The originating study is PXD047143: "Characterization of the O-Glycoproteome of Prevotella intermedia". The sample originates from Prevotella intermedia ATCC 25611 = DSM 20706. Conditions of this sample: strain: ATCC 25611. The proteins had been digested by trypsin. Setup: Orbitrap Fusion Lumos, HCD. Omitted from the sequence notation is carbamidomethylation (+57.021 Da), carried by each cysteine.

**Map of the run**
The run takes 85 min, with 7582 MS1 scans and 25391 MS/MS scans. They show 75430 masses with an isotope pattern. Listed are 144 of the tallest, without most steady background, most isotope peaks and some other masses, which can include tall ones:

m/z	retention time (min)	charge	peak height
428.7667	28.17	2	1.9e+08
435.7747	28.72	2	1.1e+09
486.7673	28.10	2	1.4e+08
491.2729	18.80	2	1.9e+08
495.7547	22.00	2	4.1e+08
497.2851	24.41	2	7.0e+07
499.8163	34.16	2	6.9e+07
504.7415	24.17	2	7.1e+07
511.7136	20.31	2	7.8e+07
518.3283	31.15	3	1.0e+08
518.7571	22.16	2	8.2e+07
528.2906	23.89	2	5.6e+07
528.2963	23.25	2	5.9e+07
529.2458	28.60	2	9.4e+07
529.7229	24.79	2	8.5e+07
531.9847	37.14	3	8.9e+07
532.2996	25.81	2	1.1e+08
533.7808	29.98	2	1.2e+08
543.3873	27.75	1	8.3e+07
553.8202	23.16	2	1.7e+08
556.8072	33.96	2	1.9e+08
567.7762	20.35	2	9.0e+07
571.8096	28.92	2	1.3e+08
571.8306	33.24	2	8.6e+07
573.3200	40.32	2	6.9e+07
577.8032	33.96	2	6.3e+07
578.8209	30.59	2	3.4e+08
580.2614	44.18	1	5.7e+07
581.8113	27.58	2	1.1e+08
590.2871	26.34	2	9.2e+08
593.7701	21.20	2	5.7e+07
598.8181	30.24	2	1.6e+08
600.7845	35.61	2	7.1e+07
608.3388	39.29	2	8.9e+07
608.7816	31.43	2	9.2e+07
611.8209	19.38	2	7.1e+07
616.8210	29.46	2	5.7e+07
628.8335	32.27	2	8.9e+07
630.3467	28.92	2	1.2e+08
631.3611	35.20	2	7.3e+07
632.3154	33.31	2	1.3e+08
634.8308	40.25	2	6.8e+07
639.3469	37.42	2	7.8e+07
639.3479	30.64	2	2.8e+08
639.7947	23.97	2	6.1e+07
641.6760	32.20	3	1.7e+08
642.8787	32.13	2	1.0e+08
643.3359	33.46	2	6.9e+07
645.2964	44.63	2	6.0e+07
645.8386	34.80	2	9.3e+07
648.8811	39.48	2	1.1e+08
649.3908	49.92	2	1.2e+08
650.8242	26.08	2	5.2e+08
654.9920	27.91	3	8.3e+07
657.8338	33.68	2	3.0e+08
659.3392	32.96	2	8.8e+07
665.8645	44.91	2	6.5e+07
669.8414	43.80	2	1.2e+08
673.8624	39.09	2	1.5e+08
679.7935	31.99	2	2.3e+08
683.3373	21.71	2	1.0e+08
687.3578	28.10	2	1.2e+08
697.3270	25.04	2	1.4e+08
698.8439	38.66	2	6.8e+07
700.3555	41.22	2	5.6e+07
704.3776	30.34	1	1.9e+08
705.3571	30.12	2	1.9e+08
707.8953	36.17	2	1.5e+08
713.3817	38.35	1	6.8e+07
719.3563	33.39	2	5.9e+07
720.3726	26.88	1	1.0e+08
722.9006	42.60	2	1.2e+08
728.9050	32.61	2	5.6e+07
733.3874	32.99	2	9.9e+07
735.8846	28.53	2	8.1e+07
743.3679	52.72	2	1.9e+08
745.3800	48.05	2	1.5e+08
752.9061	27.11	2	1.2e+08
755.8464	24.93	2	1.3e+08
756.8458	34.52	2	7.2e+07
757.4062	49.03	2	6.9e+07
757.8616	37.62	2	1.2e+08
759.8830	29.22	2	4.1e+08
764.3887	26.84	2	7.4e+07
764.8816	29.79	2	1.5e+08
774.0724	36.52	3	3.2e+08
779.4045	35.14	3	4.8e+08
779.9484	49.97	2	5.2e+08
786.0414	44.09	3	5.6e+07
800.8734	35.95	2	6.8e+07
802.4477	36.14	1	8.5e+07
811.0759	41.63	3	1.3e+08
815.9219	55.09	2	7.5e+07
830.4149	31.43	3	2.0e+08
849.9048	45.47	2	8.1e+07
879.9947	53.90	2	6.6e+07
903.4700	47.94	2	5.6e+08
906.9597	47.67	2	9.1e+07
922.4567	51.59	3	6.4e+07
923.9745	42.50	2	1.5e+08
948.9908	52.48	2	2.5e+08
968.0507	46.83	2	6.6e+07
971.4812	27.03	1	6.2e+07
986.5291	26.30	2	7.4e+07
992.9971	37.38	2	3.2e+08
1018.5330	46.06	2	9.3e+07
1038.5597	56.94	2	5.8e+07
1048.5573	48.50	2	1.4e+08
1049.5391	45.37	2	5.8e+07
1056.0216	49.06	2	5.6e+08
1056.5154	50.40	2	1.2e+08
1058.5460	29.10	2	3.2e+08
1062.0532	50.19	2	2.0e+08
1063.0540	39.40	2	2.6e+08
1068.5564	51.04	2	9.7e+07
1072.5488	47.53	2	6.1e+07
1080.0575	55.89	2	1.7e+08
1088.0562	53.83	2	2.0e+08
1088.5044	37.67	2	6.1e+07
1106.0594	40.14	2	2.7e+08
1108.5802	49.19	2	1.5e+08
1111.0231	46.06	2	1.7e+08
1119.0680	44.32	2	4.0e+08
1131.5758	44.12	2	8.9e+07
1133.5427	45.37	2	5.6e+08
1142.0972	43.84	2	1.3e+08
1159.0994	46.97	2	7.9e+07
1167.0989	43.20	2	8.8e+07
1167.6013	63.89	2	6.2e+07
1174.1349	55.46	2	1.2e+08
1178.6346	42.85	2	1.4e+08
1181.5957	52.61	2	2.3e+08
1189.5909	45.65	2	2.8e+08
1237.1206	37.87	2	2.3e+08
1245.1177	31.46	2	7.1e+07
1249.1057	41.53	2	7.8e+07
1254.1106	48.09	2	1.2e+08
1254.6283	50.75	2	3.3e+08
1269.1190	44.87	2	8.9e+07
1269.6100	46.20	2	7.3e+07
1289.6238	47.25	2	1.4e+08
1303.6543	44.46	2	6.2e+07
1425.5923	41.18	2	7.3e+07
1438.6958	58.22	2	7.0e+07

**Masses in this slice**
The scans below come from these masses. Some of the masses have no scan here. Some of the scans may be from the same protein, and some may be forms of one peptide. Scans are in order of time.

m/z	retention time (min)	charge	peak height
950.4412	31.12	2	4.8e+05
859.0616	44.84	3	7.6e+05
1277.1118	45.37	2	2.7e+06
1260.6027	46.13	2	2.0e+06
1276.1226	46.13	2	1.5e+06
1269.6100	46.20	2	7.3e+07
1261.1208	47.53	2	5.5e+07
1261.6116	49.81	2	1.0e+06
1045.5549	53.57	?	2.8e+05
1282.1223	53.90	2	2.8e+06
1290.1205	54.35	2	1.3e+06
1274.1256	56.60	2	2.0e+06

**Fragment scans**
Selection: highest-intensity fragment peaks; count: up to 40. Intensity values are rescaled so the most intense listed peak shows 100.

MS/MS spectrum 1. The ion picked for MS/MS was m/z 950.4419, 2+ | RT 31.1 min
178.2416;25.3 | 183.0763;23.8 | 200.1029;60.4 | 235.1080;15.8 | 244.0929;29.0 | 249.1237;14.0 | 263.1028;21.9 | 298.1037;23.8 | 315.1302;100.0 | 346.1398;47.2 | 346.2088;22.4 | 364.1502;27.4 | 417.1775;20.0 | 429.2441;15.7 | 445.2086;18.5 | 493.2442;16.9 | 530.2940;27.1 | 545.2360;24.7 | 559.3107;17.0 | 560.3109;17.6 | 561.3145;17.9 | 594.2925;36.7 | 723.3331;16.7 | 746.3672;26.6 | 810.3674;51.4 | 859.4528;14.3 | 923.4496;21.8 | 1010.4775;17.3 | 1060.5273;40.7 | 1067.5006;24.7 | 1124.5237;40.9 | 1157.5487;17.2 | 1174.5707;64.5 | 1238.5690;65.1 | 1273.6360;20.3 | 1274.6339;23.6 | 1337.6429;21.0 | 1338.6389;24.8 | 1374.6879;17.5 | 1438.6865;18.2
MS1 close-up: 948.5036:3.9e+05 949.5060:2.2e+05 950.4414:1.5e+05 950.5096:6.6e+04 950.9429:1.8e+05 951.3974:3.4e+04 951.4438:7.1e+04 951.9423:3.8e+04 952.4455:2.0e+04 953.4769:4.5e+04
Annotation:
346.2088 → y3 +AQK
493.2442 → y4 +M(+15.99)
594.2925 → y5 +T
723.3331 → y6 +E
810.3674 → y7 +S
923.4496 → y8 +L
1010.4775 → y9 +S
1067.5006 → y10 +G
1124.5237 → y11 +G
1238.5690 → y12 +N
1337.6429 → y13 +V
1438.6865 → y14 +T
200.1029 → b2 +AQ
315.1302 → b3 +D
429.2441 → y4-64
530.2940 → y5-64
746.3672 → y7-64
859.4528 → y8-64
1060.5273 → y11-64
1174.5707 → y12-64
1273.6360 → y13-64
1374.6879 → y14-64
183.0763 → b2-17
298.1037 → b3-17
545.2360 → b5-18
235.1080 → internal DF-28
244.0929 → internal QD
249.1237 → internal FT
263.1028 → internal DF
346.1398 → internal DFT-18
364.1502 → internal DFT
1274.6339 → y13-64+i
1338.6389 → y13+i
Possible identities:
1. AQDFTVNGGSLSETM(+15.99)AQK (very strong, 99%)
Source protein: Propionyl-CoA carboxylase beta chain (CTM62_01615, A0A2D3L4R1)

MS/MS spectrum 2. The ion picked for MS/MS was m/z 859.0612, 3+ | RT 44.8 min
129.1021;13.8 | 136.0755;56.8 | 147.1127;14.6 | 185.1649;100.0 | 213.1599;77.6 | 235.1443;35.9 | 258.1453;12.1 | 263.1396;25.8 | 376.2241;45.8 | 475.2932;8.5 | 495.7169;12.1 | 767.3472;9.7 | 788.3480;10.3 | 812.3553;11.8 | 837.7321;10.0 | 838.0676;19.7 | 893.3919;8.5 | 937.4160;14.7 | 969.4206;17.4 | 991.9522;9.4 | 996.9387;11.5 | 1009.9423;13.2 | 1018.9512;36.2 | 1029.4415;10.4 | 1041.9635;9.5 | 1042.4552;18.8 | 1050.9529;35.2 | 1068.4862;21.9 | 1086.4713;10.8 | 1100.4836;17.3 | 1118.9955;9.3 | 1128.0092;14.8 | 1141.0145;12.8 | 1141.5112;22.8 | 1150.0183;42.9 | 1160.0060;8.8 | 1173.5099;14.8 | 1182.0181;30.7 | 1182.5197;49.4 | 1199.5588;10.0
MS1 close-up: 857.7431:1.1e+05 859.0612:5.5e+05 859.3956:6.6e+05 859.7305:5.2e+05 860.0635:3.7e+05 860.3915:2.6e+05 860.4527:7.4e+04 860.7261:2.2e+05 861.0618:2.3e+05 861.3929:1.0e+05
Annotation:
147.1127 → y1 +K
969.4206 → y18^2
1050.9529 → y19^2 +Y
1100.4836 → y20^2 +V
1182.0181 → y21^2 +Y
788.3480 → y21^3
213.1599 → b2 +LV
376.2241 → b3 +Y
475.2932 → b4 +V
129.1021 → y1-18
258.1453 → y2-17
937.4160 → y18-64^2
1018.9512 → y19-64^2
1068.4862 → y20-64^2
1150.0183 → y21-64^2
1173.5099 → y21-17^2
185.1649 → a2
837.7321 → prec-64^3
235.1443 → internal VY-28
263.1396 → internal VY
136.0755 → immonium Y
838.0676 → prec-64^3+i
1182.5197 → y21^2+i
Possible identities:
1. LVYVYAQDFTVNGGSLSETM(+15.99)AQK plus a calcium ion in place of two protons (+37.947 Da), site not determined (weak, 40%)
Source protein: Propionyl-CoA carboxylase beta chain (CTM62_01615, A0A2D3L4R1), if the peptide is right

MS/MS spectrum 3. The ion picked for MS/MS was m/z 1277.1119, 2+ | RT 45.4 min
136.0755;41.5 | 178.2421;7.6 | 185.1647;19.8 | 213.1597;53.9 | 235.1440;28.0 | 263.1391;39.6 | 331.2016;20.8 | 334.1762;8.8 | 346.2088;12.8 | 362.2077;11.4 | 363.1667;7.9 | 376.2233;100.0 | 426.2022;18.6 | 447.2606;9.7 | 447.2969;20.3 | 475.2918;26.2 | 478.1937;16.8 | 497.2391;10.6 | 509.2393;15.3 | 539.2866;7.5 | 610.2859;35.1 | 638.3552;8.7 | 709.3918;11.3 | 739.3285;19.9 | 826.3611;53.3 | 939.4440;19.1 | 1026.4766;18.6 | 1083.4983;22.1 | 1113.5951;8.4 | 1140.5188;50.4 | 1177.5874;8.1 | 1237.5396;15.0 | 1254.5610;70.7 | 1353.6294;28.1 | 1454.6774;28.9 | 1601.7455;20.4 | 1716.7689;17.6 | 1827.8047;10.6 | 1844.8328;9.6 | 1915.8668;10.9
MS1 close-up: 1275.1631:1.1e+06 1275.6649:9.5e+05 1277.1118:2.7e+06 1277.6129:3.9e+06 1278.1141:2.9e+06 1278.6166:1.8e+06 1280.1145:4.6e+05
Annotation:
346.2088 → y3 +AQK
509.2393 → y4 +M(+31.99)
610.2859 → y5 +T
739.3285 → y6 +E
826.3611 → y7 +S
939.4440 → y8 +L
1026.4766 → y9 +S
1083.4983 → y10 +G
1140.5188 → y11 +G
1254.5610 → y12 +N
1353.6294 → y13 +V
1454.6774 → y14 +T
1601.7455 → y15 +F
1716.7689 → y16 +D
1844.8328 → y17 +Q
1915.8668 → y18 +A
213.1597 → b2 +LV
376.2233 → b3 +Y
475.2918 → b4 +V
638.3552 → b5 +Y
709.3918 → b6 +A
1237.5396 → y12-17
1827.8047 → y17-17
185.1647 → a2
447.2969 → a4
235.1440 → internal VY-28
263.1391 → internal VY
334.1762 → internal VYA
362.2077 → internal VYV
363.1667 → internal YAQ
426.2022 → internal YVY
478.1937 → internal YAQD
497.2391 → internal YVYA
136.0755 → immonium Y
Possible identities:
1. LVYVYAQDFTVNGGSLSETM(+31.99)AQK (strong, 90%)
Source protein: Propionyl-CoA carboxylase beta chain (CTM62_01615, A0A2D3L4R1)

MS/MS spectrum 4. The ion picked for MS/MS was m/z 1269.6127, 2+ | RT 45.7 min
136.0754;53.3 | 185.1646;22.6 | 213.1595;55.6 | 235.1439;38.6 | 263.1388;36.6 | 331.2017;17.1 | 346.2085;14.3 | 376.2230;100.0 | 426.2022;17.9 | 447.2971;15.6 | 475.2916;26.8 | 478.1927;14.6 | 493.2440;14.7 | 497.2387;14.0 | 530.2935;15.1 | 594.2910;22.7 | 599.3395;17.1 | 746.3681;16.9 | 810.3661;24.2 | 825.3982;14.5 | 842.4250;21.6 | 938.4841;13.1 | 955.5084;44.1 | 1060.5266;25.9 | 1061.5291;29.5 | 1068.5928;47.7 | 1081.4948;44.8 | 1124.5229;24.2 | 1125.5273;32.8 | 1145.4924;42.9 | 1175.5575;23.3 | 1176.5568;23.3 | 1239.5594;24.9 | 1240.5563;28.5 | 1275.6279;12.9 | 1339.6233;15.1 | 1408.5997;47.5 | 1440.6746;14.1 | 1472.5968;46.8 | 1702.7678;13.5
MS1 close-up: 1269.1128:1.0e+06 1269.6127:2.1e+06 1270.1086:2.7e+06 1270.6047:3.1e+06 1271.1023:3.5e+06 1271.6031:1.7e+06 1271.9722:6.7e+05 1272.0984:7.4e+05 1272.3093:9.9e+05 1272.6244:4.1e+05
Compared with scan 1, this peptide measures about 638.34 Da heavier. The peaks in common include scan 1's y3, y4, y5, y7 and y11.
Annotation:
346.2085 → y3 +AQK
493.2440 → y4 +M(+15.99)
594.2910 → y5 +T
810.3661 → y7 +SE
1124.5229 → y11
1239.5594 → y12 +N(+0.98)
213.1595 → b2 +LV
376.2230 → b3 +Y
475.2916 → b4 +V
530.2935 → y5-64
746.3681 → y7-64
1060.5266 → y11-64
1175.5575 → y12-64
185.1646 → a2
447.2971 → a4
426.2022 → internal YVY
478.1927 → internal YAQD
497.2387 → internal YVYA
136.0754 → immonium Y
1061.5291 → y11-64+i
1125.5273 → y11+i
1176.5568 → y12-64+i
1240.5563 → y12+i
Possible identities:
1. LVYVYAQDFTVN(+0.98)GGSLSETM(+15.99)AQK (strong, 85%)
Source protein: Propionyl-CoA carboxylase beta chain (CTM62_01615, A0A2D3L4R1)

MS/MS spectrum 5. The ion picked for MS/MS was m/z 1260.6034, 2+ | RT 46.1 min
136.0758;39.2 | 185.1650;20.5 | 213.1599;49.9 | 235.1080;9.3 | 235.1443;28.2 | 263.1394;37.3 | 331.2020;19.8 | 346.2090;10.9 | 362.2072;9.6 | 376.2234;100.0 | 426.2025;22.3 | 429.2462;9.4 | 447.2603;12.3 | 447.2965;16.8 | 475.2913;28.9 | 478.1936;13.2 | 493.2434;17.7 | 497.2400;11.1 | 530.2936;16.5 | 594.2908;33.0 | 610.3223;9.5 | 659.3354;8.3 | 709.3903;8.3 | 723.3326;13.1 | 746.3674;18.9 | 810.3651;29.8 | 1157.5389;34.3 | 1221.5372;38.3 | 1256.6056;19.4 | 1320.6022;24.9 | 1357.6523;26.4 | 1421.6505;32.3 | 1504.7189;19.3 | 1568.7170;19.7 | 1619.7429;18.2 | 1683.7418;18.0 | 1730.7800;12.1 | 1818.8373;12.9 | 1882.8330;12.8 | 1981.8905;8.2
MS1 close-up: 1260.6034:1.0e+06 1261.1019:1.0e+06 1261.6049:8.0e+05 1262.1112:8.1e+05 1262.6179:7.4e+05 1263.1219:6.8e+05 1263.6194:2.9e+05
Compared with scan 4, the neutral mass is about 18.02 Da lighter. Shared peaks include scan 4's b2, b3, b4, y3, y4, y5 and y7. Shifted by that mass: scan 4's y12 to 1221.5372.
Annotation:
346.2090 → y3 +AQK
493.2434 → y4 +M(+15.99)
594.2908 → y5 +T
723.3326 → y6 +E
810.3651 → y7 +S
1221.5372 → y12
1320.6022 → y13 +V
1421.6505 → y14 +T
1568.7170 → y15 +F
1683.7418 → y16 +D
1882.8330 → y18 +AQ
213.1599 → b2 +LV
376.2234 → b3 +Y
475.2913 → b4 +V
709.3903 → b6 +YA
429.2462 → y4-64
530.2936 → y5-64
659.3354 → y6-64
746.3674 → y7-64
1157.5389 → y12-64
1256.6056 → y13-64
1357.6523 → y14-64
1504.7189 → y15-64
1619.7429 → y16-64
1818.8373 → y18-64
185.1650 → a2
447.2965 → a4
235.1080 → internal YA
235.1443 → internal VY-28
263.1394 → internal VY
362.2072 → internal VYV
426.2025 → internal YVY
478.1936 → internal YAQD
497.2400 → internal YVYA
136.0758 → immonium Y
Possible identities:
1. LVYVYAQDFTVN(-17.03)GGSLSETM(+15.99)AQK (moderate, 70%)
Source protein: Propionyl-CoA carboxylase beta chain (CTM62_01615, A0A2D3L4R1), if the peptide is right

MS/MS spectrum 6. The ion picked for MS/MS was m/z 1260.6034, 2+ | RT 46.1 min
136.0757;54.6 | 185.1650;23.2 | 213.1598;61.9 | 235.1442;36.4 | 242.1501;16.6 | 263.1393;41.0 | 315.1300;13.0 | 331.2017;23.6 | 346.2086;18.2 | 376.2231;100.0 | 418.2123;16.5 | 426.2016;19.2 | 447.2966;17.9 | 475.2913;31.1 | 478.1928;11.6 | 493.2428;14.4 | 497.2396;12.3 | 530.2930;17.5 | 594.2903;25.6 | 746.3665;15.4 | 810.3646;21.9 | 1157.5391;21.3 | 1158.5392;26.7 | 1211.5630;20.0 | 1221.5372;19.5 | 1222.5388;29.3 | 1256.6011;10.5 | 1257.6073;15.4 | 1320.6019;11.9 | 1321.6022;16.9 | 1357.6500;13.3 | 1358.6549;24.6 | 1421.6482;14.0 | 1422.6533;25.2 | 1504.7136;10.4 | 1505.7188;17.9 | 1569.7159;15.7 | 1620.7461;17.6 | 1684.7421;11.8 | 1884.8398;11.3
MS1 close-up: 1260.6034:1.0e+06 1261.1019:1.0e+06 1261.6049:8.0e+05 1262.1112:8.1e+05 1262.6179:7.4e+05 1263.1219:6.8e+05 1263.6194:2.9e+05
Annotation:
346.2086 → y3 +AQK
493.2428 → y4 +M(+15.99)
594.2903 → y5 +T
810.3646 → y7 +SE
1221.5372 → y12
1320.6019 → y13 +V
1421.6482 → y14 +T
213.1598 → b2 +LV
376.2231 → b3 +Y
475.2913 → b4 +V
530.2930 → y5-64
746.3665 → y7-64
1157.5391 → y12-64
1256.6011 → y13-64
1357.6500 → y14-64
185.1650 → a2
447.2966 → a4
235.1442 → internal VY-28
263.1393 → internal VY
315.1300 → internal AQD
426.2016 → internal YVY
478.1928 → internal YAQD
497.2396 → internal YVYA
136.0757 → immonium Y
1158.5392 → y12-64+i
1222.5388 → y12+i
1257.6073 → y13-64+i
1321.6022 → y13+i
Possible identities:
1. LVYVYAQDFTVN(-17.03)GGSLSETM(+15.99)AQK (very weak, 35%)
Source protein: Propionyl-CoA carboxylase beta chain (CTM62_01615, A0A2D3L4R1), if the peptide is right

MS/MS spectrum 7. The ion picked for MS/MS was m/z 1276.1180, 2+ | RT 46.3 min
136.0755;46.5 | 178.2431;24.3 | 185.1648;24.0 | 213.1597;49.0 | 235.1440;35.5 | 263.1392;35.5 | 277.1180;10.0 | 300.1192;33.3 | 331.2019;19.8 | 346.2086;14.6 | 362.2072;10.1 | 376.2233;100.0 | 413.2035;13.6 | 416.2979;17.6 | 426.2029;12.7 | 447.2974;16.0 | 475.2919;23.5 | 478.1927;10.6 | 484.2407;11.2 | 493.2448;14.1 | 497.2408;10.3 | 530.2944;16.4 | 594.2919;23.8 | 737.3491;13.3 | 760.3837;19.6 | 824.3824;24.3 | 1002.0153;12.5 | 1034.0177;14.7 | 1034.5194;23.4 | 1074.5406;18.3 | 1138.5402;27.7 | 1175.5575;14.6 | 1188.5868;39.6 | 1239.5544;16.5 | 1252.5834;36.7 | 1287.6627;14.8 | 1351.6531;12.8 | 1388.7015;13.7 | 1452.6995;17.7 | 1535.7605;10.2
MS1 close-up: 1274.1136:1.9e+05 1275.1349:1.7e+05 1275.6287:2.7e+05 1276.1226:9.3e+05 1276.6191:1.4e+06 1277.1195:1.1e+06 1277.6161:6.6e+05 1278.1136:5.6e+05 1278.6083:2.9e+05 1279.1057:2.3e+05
Relative to scan 4, this peptide measures about 13.01 Da heavier. The peaks in common include that scan's b2, b3, b4, y3, y4 and y5. Moved by the same mass: scan 4's y12 to 1252.5834.
Annotation:
346.2086 → y3 +AQK
493.2448 → y4 +M(+15.99)
594.2919 → y5 +T
737.3491 → y6 +E(+14.02)
824.3824 → y7 +S
1138.5402 → y11
1252.5834 → y12 +N
1351.6531 → y13 +V
1452.6995 → y14 +T
213.1597 → b2 +LV
376.2233 → b3 +Y
475.2919 → b4 +V
530.2944 → y5-64
760.3837 → y7-64
1074.5406 → y11-64
1188.5868 → y12-64
1287.6627 → y13-64
1388.7015 → y14-64
1535.7605 → y15-64
185.1648 → a2
447.2974 → a4
235.1440 → internal VY-28
263.1392 → internal VY
362.2072 → internal VYV
426.2029 → internal YVY
478.1927 → internal YAQD
497.2408 → internal YVYA
136.0755 → immonium Y
Possible identities:
1. LVYVYAQDFTVNGGSLSE(+14.02)TM(+15.99)AQK (strong, 90%)
Source protein: Propionyl-CoA carboxylase beta chain (CTM62_01615, A0A2D3L4R1)

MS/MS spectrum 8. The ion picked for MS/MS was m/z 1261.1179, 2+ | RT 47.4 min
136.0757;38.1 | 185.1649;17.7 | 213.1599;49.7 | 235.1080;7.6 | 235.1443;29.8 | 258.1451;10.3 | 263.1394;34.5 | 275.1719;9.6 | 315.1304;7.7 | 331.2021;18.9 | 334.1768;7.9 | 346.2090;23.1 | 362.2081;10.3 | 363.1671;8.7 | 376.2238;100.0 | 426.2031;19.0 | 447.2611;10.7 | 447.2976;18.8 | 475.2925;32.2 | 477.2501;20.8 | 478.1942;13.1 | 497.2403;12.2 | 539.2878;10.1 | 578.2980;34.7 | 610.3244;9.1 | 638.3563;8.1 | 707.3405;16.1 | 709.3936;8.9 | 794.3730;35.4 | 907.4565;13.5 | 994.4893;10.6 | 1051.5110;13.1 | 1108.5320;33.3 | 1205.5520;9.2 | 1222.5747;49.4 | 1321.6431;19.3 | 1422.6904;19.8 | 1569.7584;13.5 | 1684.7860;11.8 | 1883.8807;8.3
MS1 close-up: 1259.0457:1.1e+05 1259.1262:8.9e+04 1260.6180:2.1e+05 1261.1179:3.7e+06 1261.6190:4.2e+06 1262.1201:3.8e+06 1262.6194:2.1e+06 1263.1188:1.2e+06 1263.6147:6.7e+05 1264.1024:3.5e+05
Against scan 3, the neutral mass is about 31.99 Da lighter. Shared peaks include that scan's b2, b3, b4, b5, b6 and y3. Shifted by that mass: scan 3's y4 to 477.2501, y5 to 578.2980, y6 to 707.3405, y7 to 794.3730, y8 to 907.4565.
Annotation:
275.1719 → y2 +QK
346.2090 → y3 +A
477.2501 → y4 +M
578.2980 → y5 +T
707.3405 → y6 +E
794.3730 → y7 +S
907.4565 → y8 +L
994.4893 → y9 +S
1051.5110 → y10 +G
1108.5320 → y11 +G
1222.5747 → y12 +N
1321.6431 → y13 +V
1422.6904 → y14 +T
1569.7584 → y15 +F
1684.7860 → y16 +D
1883.8807 → y18 +AQ
213.1599 → b2 +LV
376.2238 → b3 +Y
475.2925 → b4 +V
638.3563 → b5 +Y
709.3936 → b6 +A
258.1451 → y2-17
1205.5520 → y12-17
185.1649 → a2
447.2976 → a4
235.1080 → internal YA
235.1443 → internal VY-28
263.1394 → internal VY
315.1304 → internal AQD
334.1768 → internal VYA
362.2081 → internal VYV
363.1671 → internal YAQ
426.2031 → internal YVY
478.1942 → internal YAQD
497.2403 → internal YVYA
136.0757 → immonium Y
Possible identities:
1. LVYVYAQDFTVNGGSLSETMAQK (very strong, 99%)
Source protein: Propionyl-CoA carboxylase beta chain (CTM62_01615, A0A2D3L4R1)

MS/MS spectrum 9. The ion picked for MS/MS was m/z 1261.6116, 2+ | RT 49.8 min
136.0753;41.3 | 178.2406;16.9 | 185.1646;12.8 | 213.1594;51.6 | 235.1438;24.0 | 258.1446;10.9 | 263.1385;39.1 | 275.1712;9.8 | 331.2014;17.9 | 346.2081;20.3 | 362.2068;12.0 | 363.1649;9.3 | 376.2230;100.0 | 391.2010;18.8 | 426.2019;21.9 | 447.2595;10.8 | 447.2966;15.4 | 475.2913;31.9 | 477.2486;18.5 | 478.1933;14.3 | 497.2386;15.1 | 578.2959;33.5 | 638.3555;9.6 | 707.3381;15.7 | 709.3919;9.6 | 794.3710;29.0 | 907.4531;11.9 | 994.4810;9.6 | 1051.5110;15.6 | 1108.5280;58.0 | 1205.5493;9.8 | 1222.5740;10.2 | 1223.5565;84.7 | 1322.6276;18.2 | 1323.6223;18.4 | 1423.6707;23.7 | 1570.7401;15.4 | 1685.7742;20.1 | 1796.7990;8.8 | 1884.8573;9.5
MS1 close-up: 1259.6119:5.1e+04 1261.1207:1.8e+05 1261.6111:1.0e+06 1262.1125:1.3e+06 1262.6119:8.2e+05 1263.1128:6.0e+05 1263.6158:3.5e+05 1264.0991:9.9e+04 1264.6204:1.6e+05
Relative to scan 8, this peptide measures about 0.99 Da heavier. The peaks in common include that scan's y4, y5, y6, y7, y8, y9, y10 and y11. Moved by the same mass: that scan's y12 to 1223.5565, y13 to 1322.6276, y14 to 1423.6707, y15 to 1570.7401, y16 to 1685.7742.
Annotation:
275.1712 → y2 +QK
346.2081 → y3 +A
477.2486 → y4 +M
578.2959 → y5 +T
707.3381 → y6 +E
794.3710 → y7 +S
907.4531 → y8 +L
994.4810 → y9 +S
1051.5110 → y10 +G
1108.5280 → y11 +G
1223.5565 → y12 +N(+0.98)
1322.6276 → y13 +V
1423.6707 → y14 +T
1570.7401 → y15 +F
1685.7742 → y16 +D
1884.8573 → y18 +AQ
213.1594 → b2 +LV
376.2230 → b3 +Y
475.2913 → b4 +V
638.3555 → b5 +Y
709.3919 → b6 +A
258.1446 → y2-17
1205.5493 → y12-18
1796.7990 → y17-17
185.1646 → a2
447.2966 → a4
235.1438 → internal VY-28
263.1385 → internal VY
362.2068 → internal VYV
363.1649 → internal YAQ
426.2019 → internal YVY
478.1933 → internal YAQD
497.2386 → internal YVYA
136.0753 → immonium Y
1323.6223 → y13+i
Possible identities:
1. LVYVYAQDFTVN(+0.98)GGSLSETMAQK (very strong, 98%)
Source protein: Propionyl-CoA carboxylase beta chain (CTM62_01615, A0A2D3L4R1)

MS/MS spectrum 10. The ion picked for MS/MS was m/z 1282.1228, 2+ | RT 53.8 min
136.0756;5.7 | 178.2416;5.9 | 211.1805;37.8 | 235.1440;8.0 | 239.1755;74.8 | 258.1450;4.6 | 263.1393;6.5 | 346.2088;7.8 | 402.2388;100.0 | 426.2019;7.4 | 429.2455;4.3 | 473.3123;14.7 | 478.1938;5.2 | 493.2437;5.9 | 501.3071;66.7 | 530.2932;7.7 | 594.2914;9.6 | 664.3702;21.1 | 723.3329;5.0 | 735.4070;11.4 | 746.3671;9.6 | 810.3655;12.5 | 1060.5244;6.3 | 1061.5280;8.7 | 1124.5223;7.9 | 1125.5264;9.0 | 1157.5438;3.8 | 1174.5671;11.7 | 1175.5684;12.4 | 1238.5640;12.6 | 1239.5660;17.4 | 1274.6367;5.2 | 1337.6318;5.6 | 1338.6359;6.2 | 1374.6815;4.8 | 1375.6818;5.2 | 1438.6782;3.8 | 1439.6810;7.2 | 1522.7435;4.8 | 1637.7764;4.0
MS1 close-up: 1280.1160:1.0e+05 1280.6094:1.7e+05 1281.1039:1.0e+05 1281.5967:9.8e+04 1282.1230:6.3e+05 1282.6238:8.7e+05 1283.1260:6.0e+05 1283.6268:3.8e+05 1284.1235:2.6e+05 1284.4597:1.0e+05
Against scan 7, the neutral mass is about 12.01 Da heavier. Recurring here: that scan's y3, y4 and y5.
Annotation:
346.2088 → y3 +AQK
493.2437 → y4 +M(+15.99)
594.2914 → y5 +T
723.3329 → y6 +E
810.3655 → y7 +S
1124.5223 → y11
1238.5640 → y12 +N
1337.6318 → y13 +V
1438.6782 → y14 +T
239.1755 → b2 +(+26.02)-LV
402.2388 → b3 +Y
501.3071 → b4 +V
664.3702 → b5 +Y
735.4070 → b6 +A
258.1450 → y2-17
429.2455 → y4-64
530.2932 → y5-64
746.3671 → y7-64
1060.5244 → y11-64
1174.5671 → y12-64
1374.6815 → y14-64
211.1805 → a2
473.3123 → a4
235.1440 → internal VY-28
263.1393 → internal VY
426.2019 → internal YVY
478.1938 → internal YAQD
136.0756 → immonium Y
1125.5264 → y11+i
1175.5684 → y12-64+i
1239.5660 → y12+i
1338.6359 → y13+i
1375.6818 → y14-64+i
Possible identities:
1. (+26.02)-LVYVYAQDFTVNGGSLSETM(+15.99)AQK (strong, 90%)
Source protein: Propionyl-CoA carboxylase beta chain (CTM62_01615, A0A2D3L4R1)

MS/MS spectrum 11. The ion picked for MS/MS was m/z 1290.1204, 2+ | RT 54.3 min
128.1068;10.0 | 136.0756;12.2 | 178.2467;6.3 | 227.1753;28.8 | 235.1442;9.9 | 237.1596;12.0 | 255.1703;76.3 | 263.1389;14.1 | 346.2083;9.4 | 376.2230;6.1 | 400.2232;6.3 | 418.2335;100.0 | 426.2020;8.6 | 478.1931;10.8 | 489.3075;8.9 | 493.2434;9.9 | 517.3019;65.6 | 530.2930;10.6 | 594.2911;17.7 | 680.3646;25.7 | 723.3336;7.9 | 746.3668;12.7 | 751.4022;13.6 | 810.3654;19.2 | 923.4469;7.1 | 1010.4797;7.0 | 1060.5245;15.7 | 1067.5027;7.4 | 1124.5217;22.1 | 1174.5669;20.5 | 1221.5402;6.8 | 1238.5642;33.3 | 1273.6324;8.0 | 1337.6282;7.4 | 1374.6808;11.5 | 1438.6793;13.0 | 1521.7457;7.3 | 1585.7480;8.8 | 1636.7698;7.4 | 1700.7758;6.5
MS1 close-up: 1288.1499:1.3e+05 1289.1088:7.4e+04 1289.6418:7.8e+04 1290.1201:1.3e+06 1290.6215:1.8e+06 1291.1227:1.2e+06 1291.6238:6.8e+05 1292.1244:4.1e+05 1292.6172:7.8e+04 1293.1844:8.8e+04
Against scan 10, this peptide measures about 16.00 Da heavier. Shared peaks include that scan's y4, y5, y6, y7, y11, y12, y13 and y14. Shifted by that mass: that scan's b2 to 255.1703, b3 to 418.2335, b4 to 517.3019, b5 to 680.3646, b6 to 751.4022.
Annotation:
346.2083 → y3 +AQK
493.2434 → y4 +M(+15.99)
594.2911 → y5 +T
723.3336 → y6 +E
810.3654 → y7 +S
923.4469 → y8 +L
1010.4797 → y9 +S
1067.5027 → y10 +G
1124.5217 → y11 +G
1238.5642 → y12 +N
1337.6282 → y13 +V
1438.6793 → y14 +T
1585.7480 → y15 +F
1700.7758 → y16 +D
255.1703 → b2 +(+42.01)-LV
418.2335 → b3 +Y
517.3019 → b4 +V
680.3646 → b5 +Y
751.4022 → b6 +A
530.2930 → y5-64
746.3668 → y7-64
1060.5245 → y11-64
1174.5669 → y12-64
1221.5402 → y12-17
1273.6324 → y13-64
1374.6808 → y14-64
1521.7457 → y15-64
1636.7698 → y16-64
237.1596 → b2-18
400.2232 → b3-18
128.1068 → a1
227.1753 → a2
489.3075 → a4
235.1442 → internal VY-28
263.1389 → internal VY
426.2020 → internal YVY
478.1931 → internal YAQD
136.0756 → immonium Y
Possible identities:
1. (+42.01)-LVYVYAQDFTVNGGSLSETM(+15.99)AQK (strong, 90%)
Source protein: Propionyl-CoA carboxylase beta chain (CTM62_01615, A0A2D3L4R1)

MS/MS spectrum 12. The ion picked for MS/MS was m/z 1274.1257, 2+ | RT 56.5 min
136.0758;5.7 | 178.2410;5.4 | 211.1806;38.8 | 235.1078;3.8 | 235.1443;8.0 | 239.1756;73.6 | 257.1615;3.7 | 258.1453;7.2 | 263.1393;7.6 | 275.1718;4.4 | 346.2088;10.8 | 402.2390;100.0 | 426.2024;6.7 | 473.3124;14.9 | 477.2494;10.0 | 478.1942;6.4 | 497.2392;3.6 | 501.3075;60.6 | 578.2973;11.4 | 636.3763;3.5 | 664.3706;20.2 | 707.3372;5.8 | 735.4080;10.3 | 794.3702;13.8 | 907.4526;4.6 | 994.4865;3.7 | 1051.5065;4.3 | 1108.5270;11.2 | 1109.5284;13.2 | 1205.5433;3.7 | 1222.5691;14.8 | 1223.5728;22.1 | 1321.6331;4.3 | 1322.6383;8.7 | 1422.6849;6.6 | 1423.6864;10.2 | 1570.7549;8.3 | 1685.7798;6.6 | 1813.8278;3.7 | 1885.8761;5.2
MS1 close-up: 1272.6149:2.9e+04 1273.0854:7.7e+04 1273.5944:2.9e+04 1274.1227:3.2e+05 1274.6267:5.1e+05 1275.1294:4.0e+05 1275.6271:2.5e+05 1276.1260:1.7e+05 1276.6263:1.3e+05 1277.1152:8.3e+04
Against scan 10, this peptide measures about 15.99 Da lighter. The peaks in common include scan 10's b2, b3, b4, b5, b6 and y3. Moved by the same mass: that scan's y4 to 477.2494, y5 to 578.2973, y6 to 707.3372, y7 to 794.3702, y11 to 1108.5270.
Annotation:
275.1718 → y2 +QK
346.2088 → y3 +A
477.2494 → y4 +M
578.2973 → y5 +T
707.3372 → y6 +E
794.3702 → y7 +S
907.4526 → y8 +L
994.4865 → y9 +S
1051.5065 → y10 +G
1108.5270 → y11 +G
1222.5691 → y12 +N
1321.6331 → y13 +V
1422.6849 → y14 +T
239.1756 → b2 +(+26.02)-LV
402.2390 → b3 +Y
501.3075 → b4 +V
664.3706 → b5 +Y
735.4080 → b6 +A
257.1615 → y2-18
258.1453 → y2-17
1205.5433 → y12-17
211.1806 → a2
473.3124 → a4
636.3763 → a5
235.1078 → internal YA
235.1443 → internal VY-28
263.1393 → internal VY
426.2024 → internal YVY
478.1942 → internal YAQD
497.2392 → internal YVYA
136.0758 → immonium Y
1109.5284 → y11+i
1223.5728 → y12+i
1423.6864 → y14+i
Possible identities:
1. (+26.02)-LVYVYAQDFTVNGGSLSETMAQK (strong, 90%)
Source protein: Propionyl-CoA carboxylase beta chain (CTM62_01615, A0A2D3L4R1)

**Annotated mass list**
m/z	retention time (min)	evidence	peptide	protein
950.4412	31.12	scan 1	AQDFTVNGGSLSETM(+15.99)AQK	Propionyl-CoA carboxylase beta chain (A0A2D3L4R1)
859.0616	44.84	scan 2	LVYVYAQDFTVNGGSLSETM(+15.99)AQK with a calcium ion in place of two protons (+37.947 Da); the site is not settled (only a guess)	Propionyl-CoA carboxylase beta chain (A0A2D3L4R1), if the peptide is right
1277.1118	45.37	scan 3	LVYVYAQDFTVNGGSLSETM(+31.99)AQK	Propionyl-CoA carboxylase beta chain (A0A2D3L4R1)
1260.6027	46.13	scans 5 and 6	LVYVYAQDFTVN(-17.03)GGSLSETM(+15.99)AQK (uncertain)	Propionyl-CoA carboxylase beta chain (A0A2D3L4R1), if the peptide is right
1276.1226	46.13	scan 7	LVYVYAQDFTVNGGSLSE(+14.02)TM(+15.99)AQK	Propionyl-CoA carboxylase beta chain (A0A2D3L4R1)
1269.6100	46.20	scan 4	LVYVYAQDFTVN(+0.98)GGSLSETM(+15.99)AQK	Propionyl-CoA carboxylase beta chain (A0A2D3L4R1)
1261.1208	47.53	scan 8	LVYVYAQDFTVNGGSLSETMAQK	Propionyl-CoA carboxylase beta chain (A0A2D3L4R1)
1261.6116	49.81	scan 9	LVYVYAQDFTVN(+0.98)GGSLSETMAQK	Propionyl-CoA carboxylase beta chain (A0A2D3L4R1)
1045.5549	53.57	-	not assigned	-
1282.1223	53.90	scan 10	(+26.02)-LVYVYAQDFTVNGGSLSETM(+15.99)AQK	Propionyl-CoA carboxylase beta chain (A0A2D3L4R1)
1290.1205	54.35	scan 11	(+42.01)-LVYVYAQDFTVNGGSLSETM(+15.99)AQK	Propionyl-CoA carboxylase beta chain (A0A2D3L4R1)
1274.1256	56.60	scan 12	(+26.02)-LVYVYAQDFTVNGGSLSETMAQK	Propionyl-CoA carboxylase beta chain (A0A2D3L4R1)

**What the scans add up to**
- Scans 1, 3, 4, 7, 8, 9, 10, 11 and 12: 2 peptides of Propionyl-CoA carboxylase beta chain (CTM62_01615, A0A2D3L4R1). These scans cover residues 88-110 of its 521 residues. Scans 2, 5 and 6 may belong here too.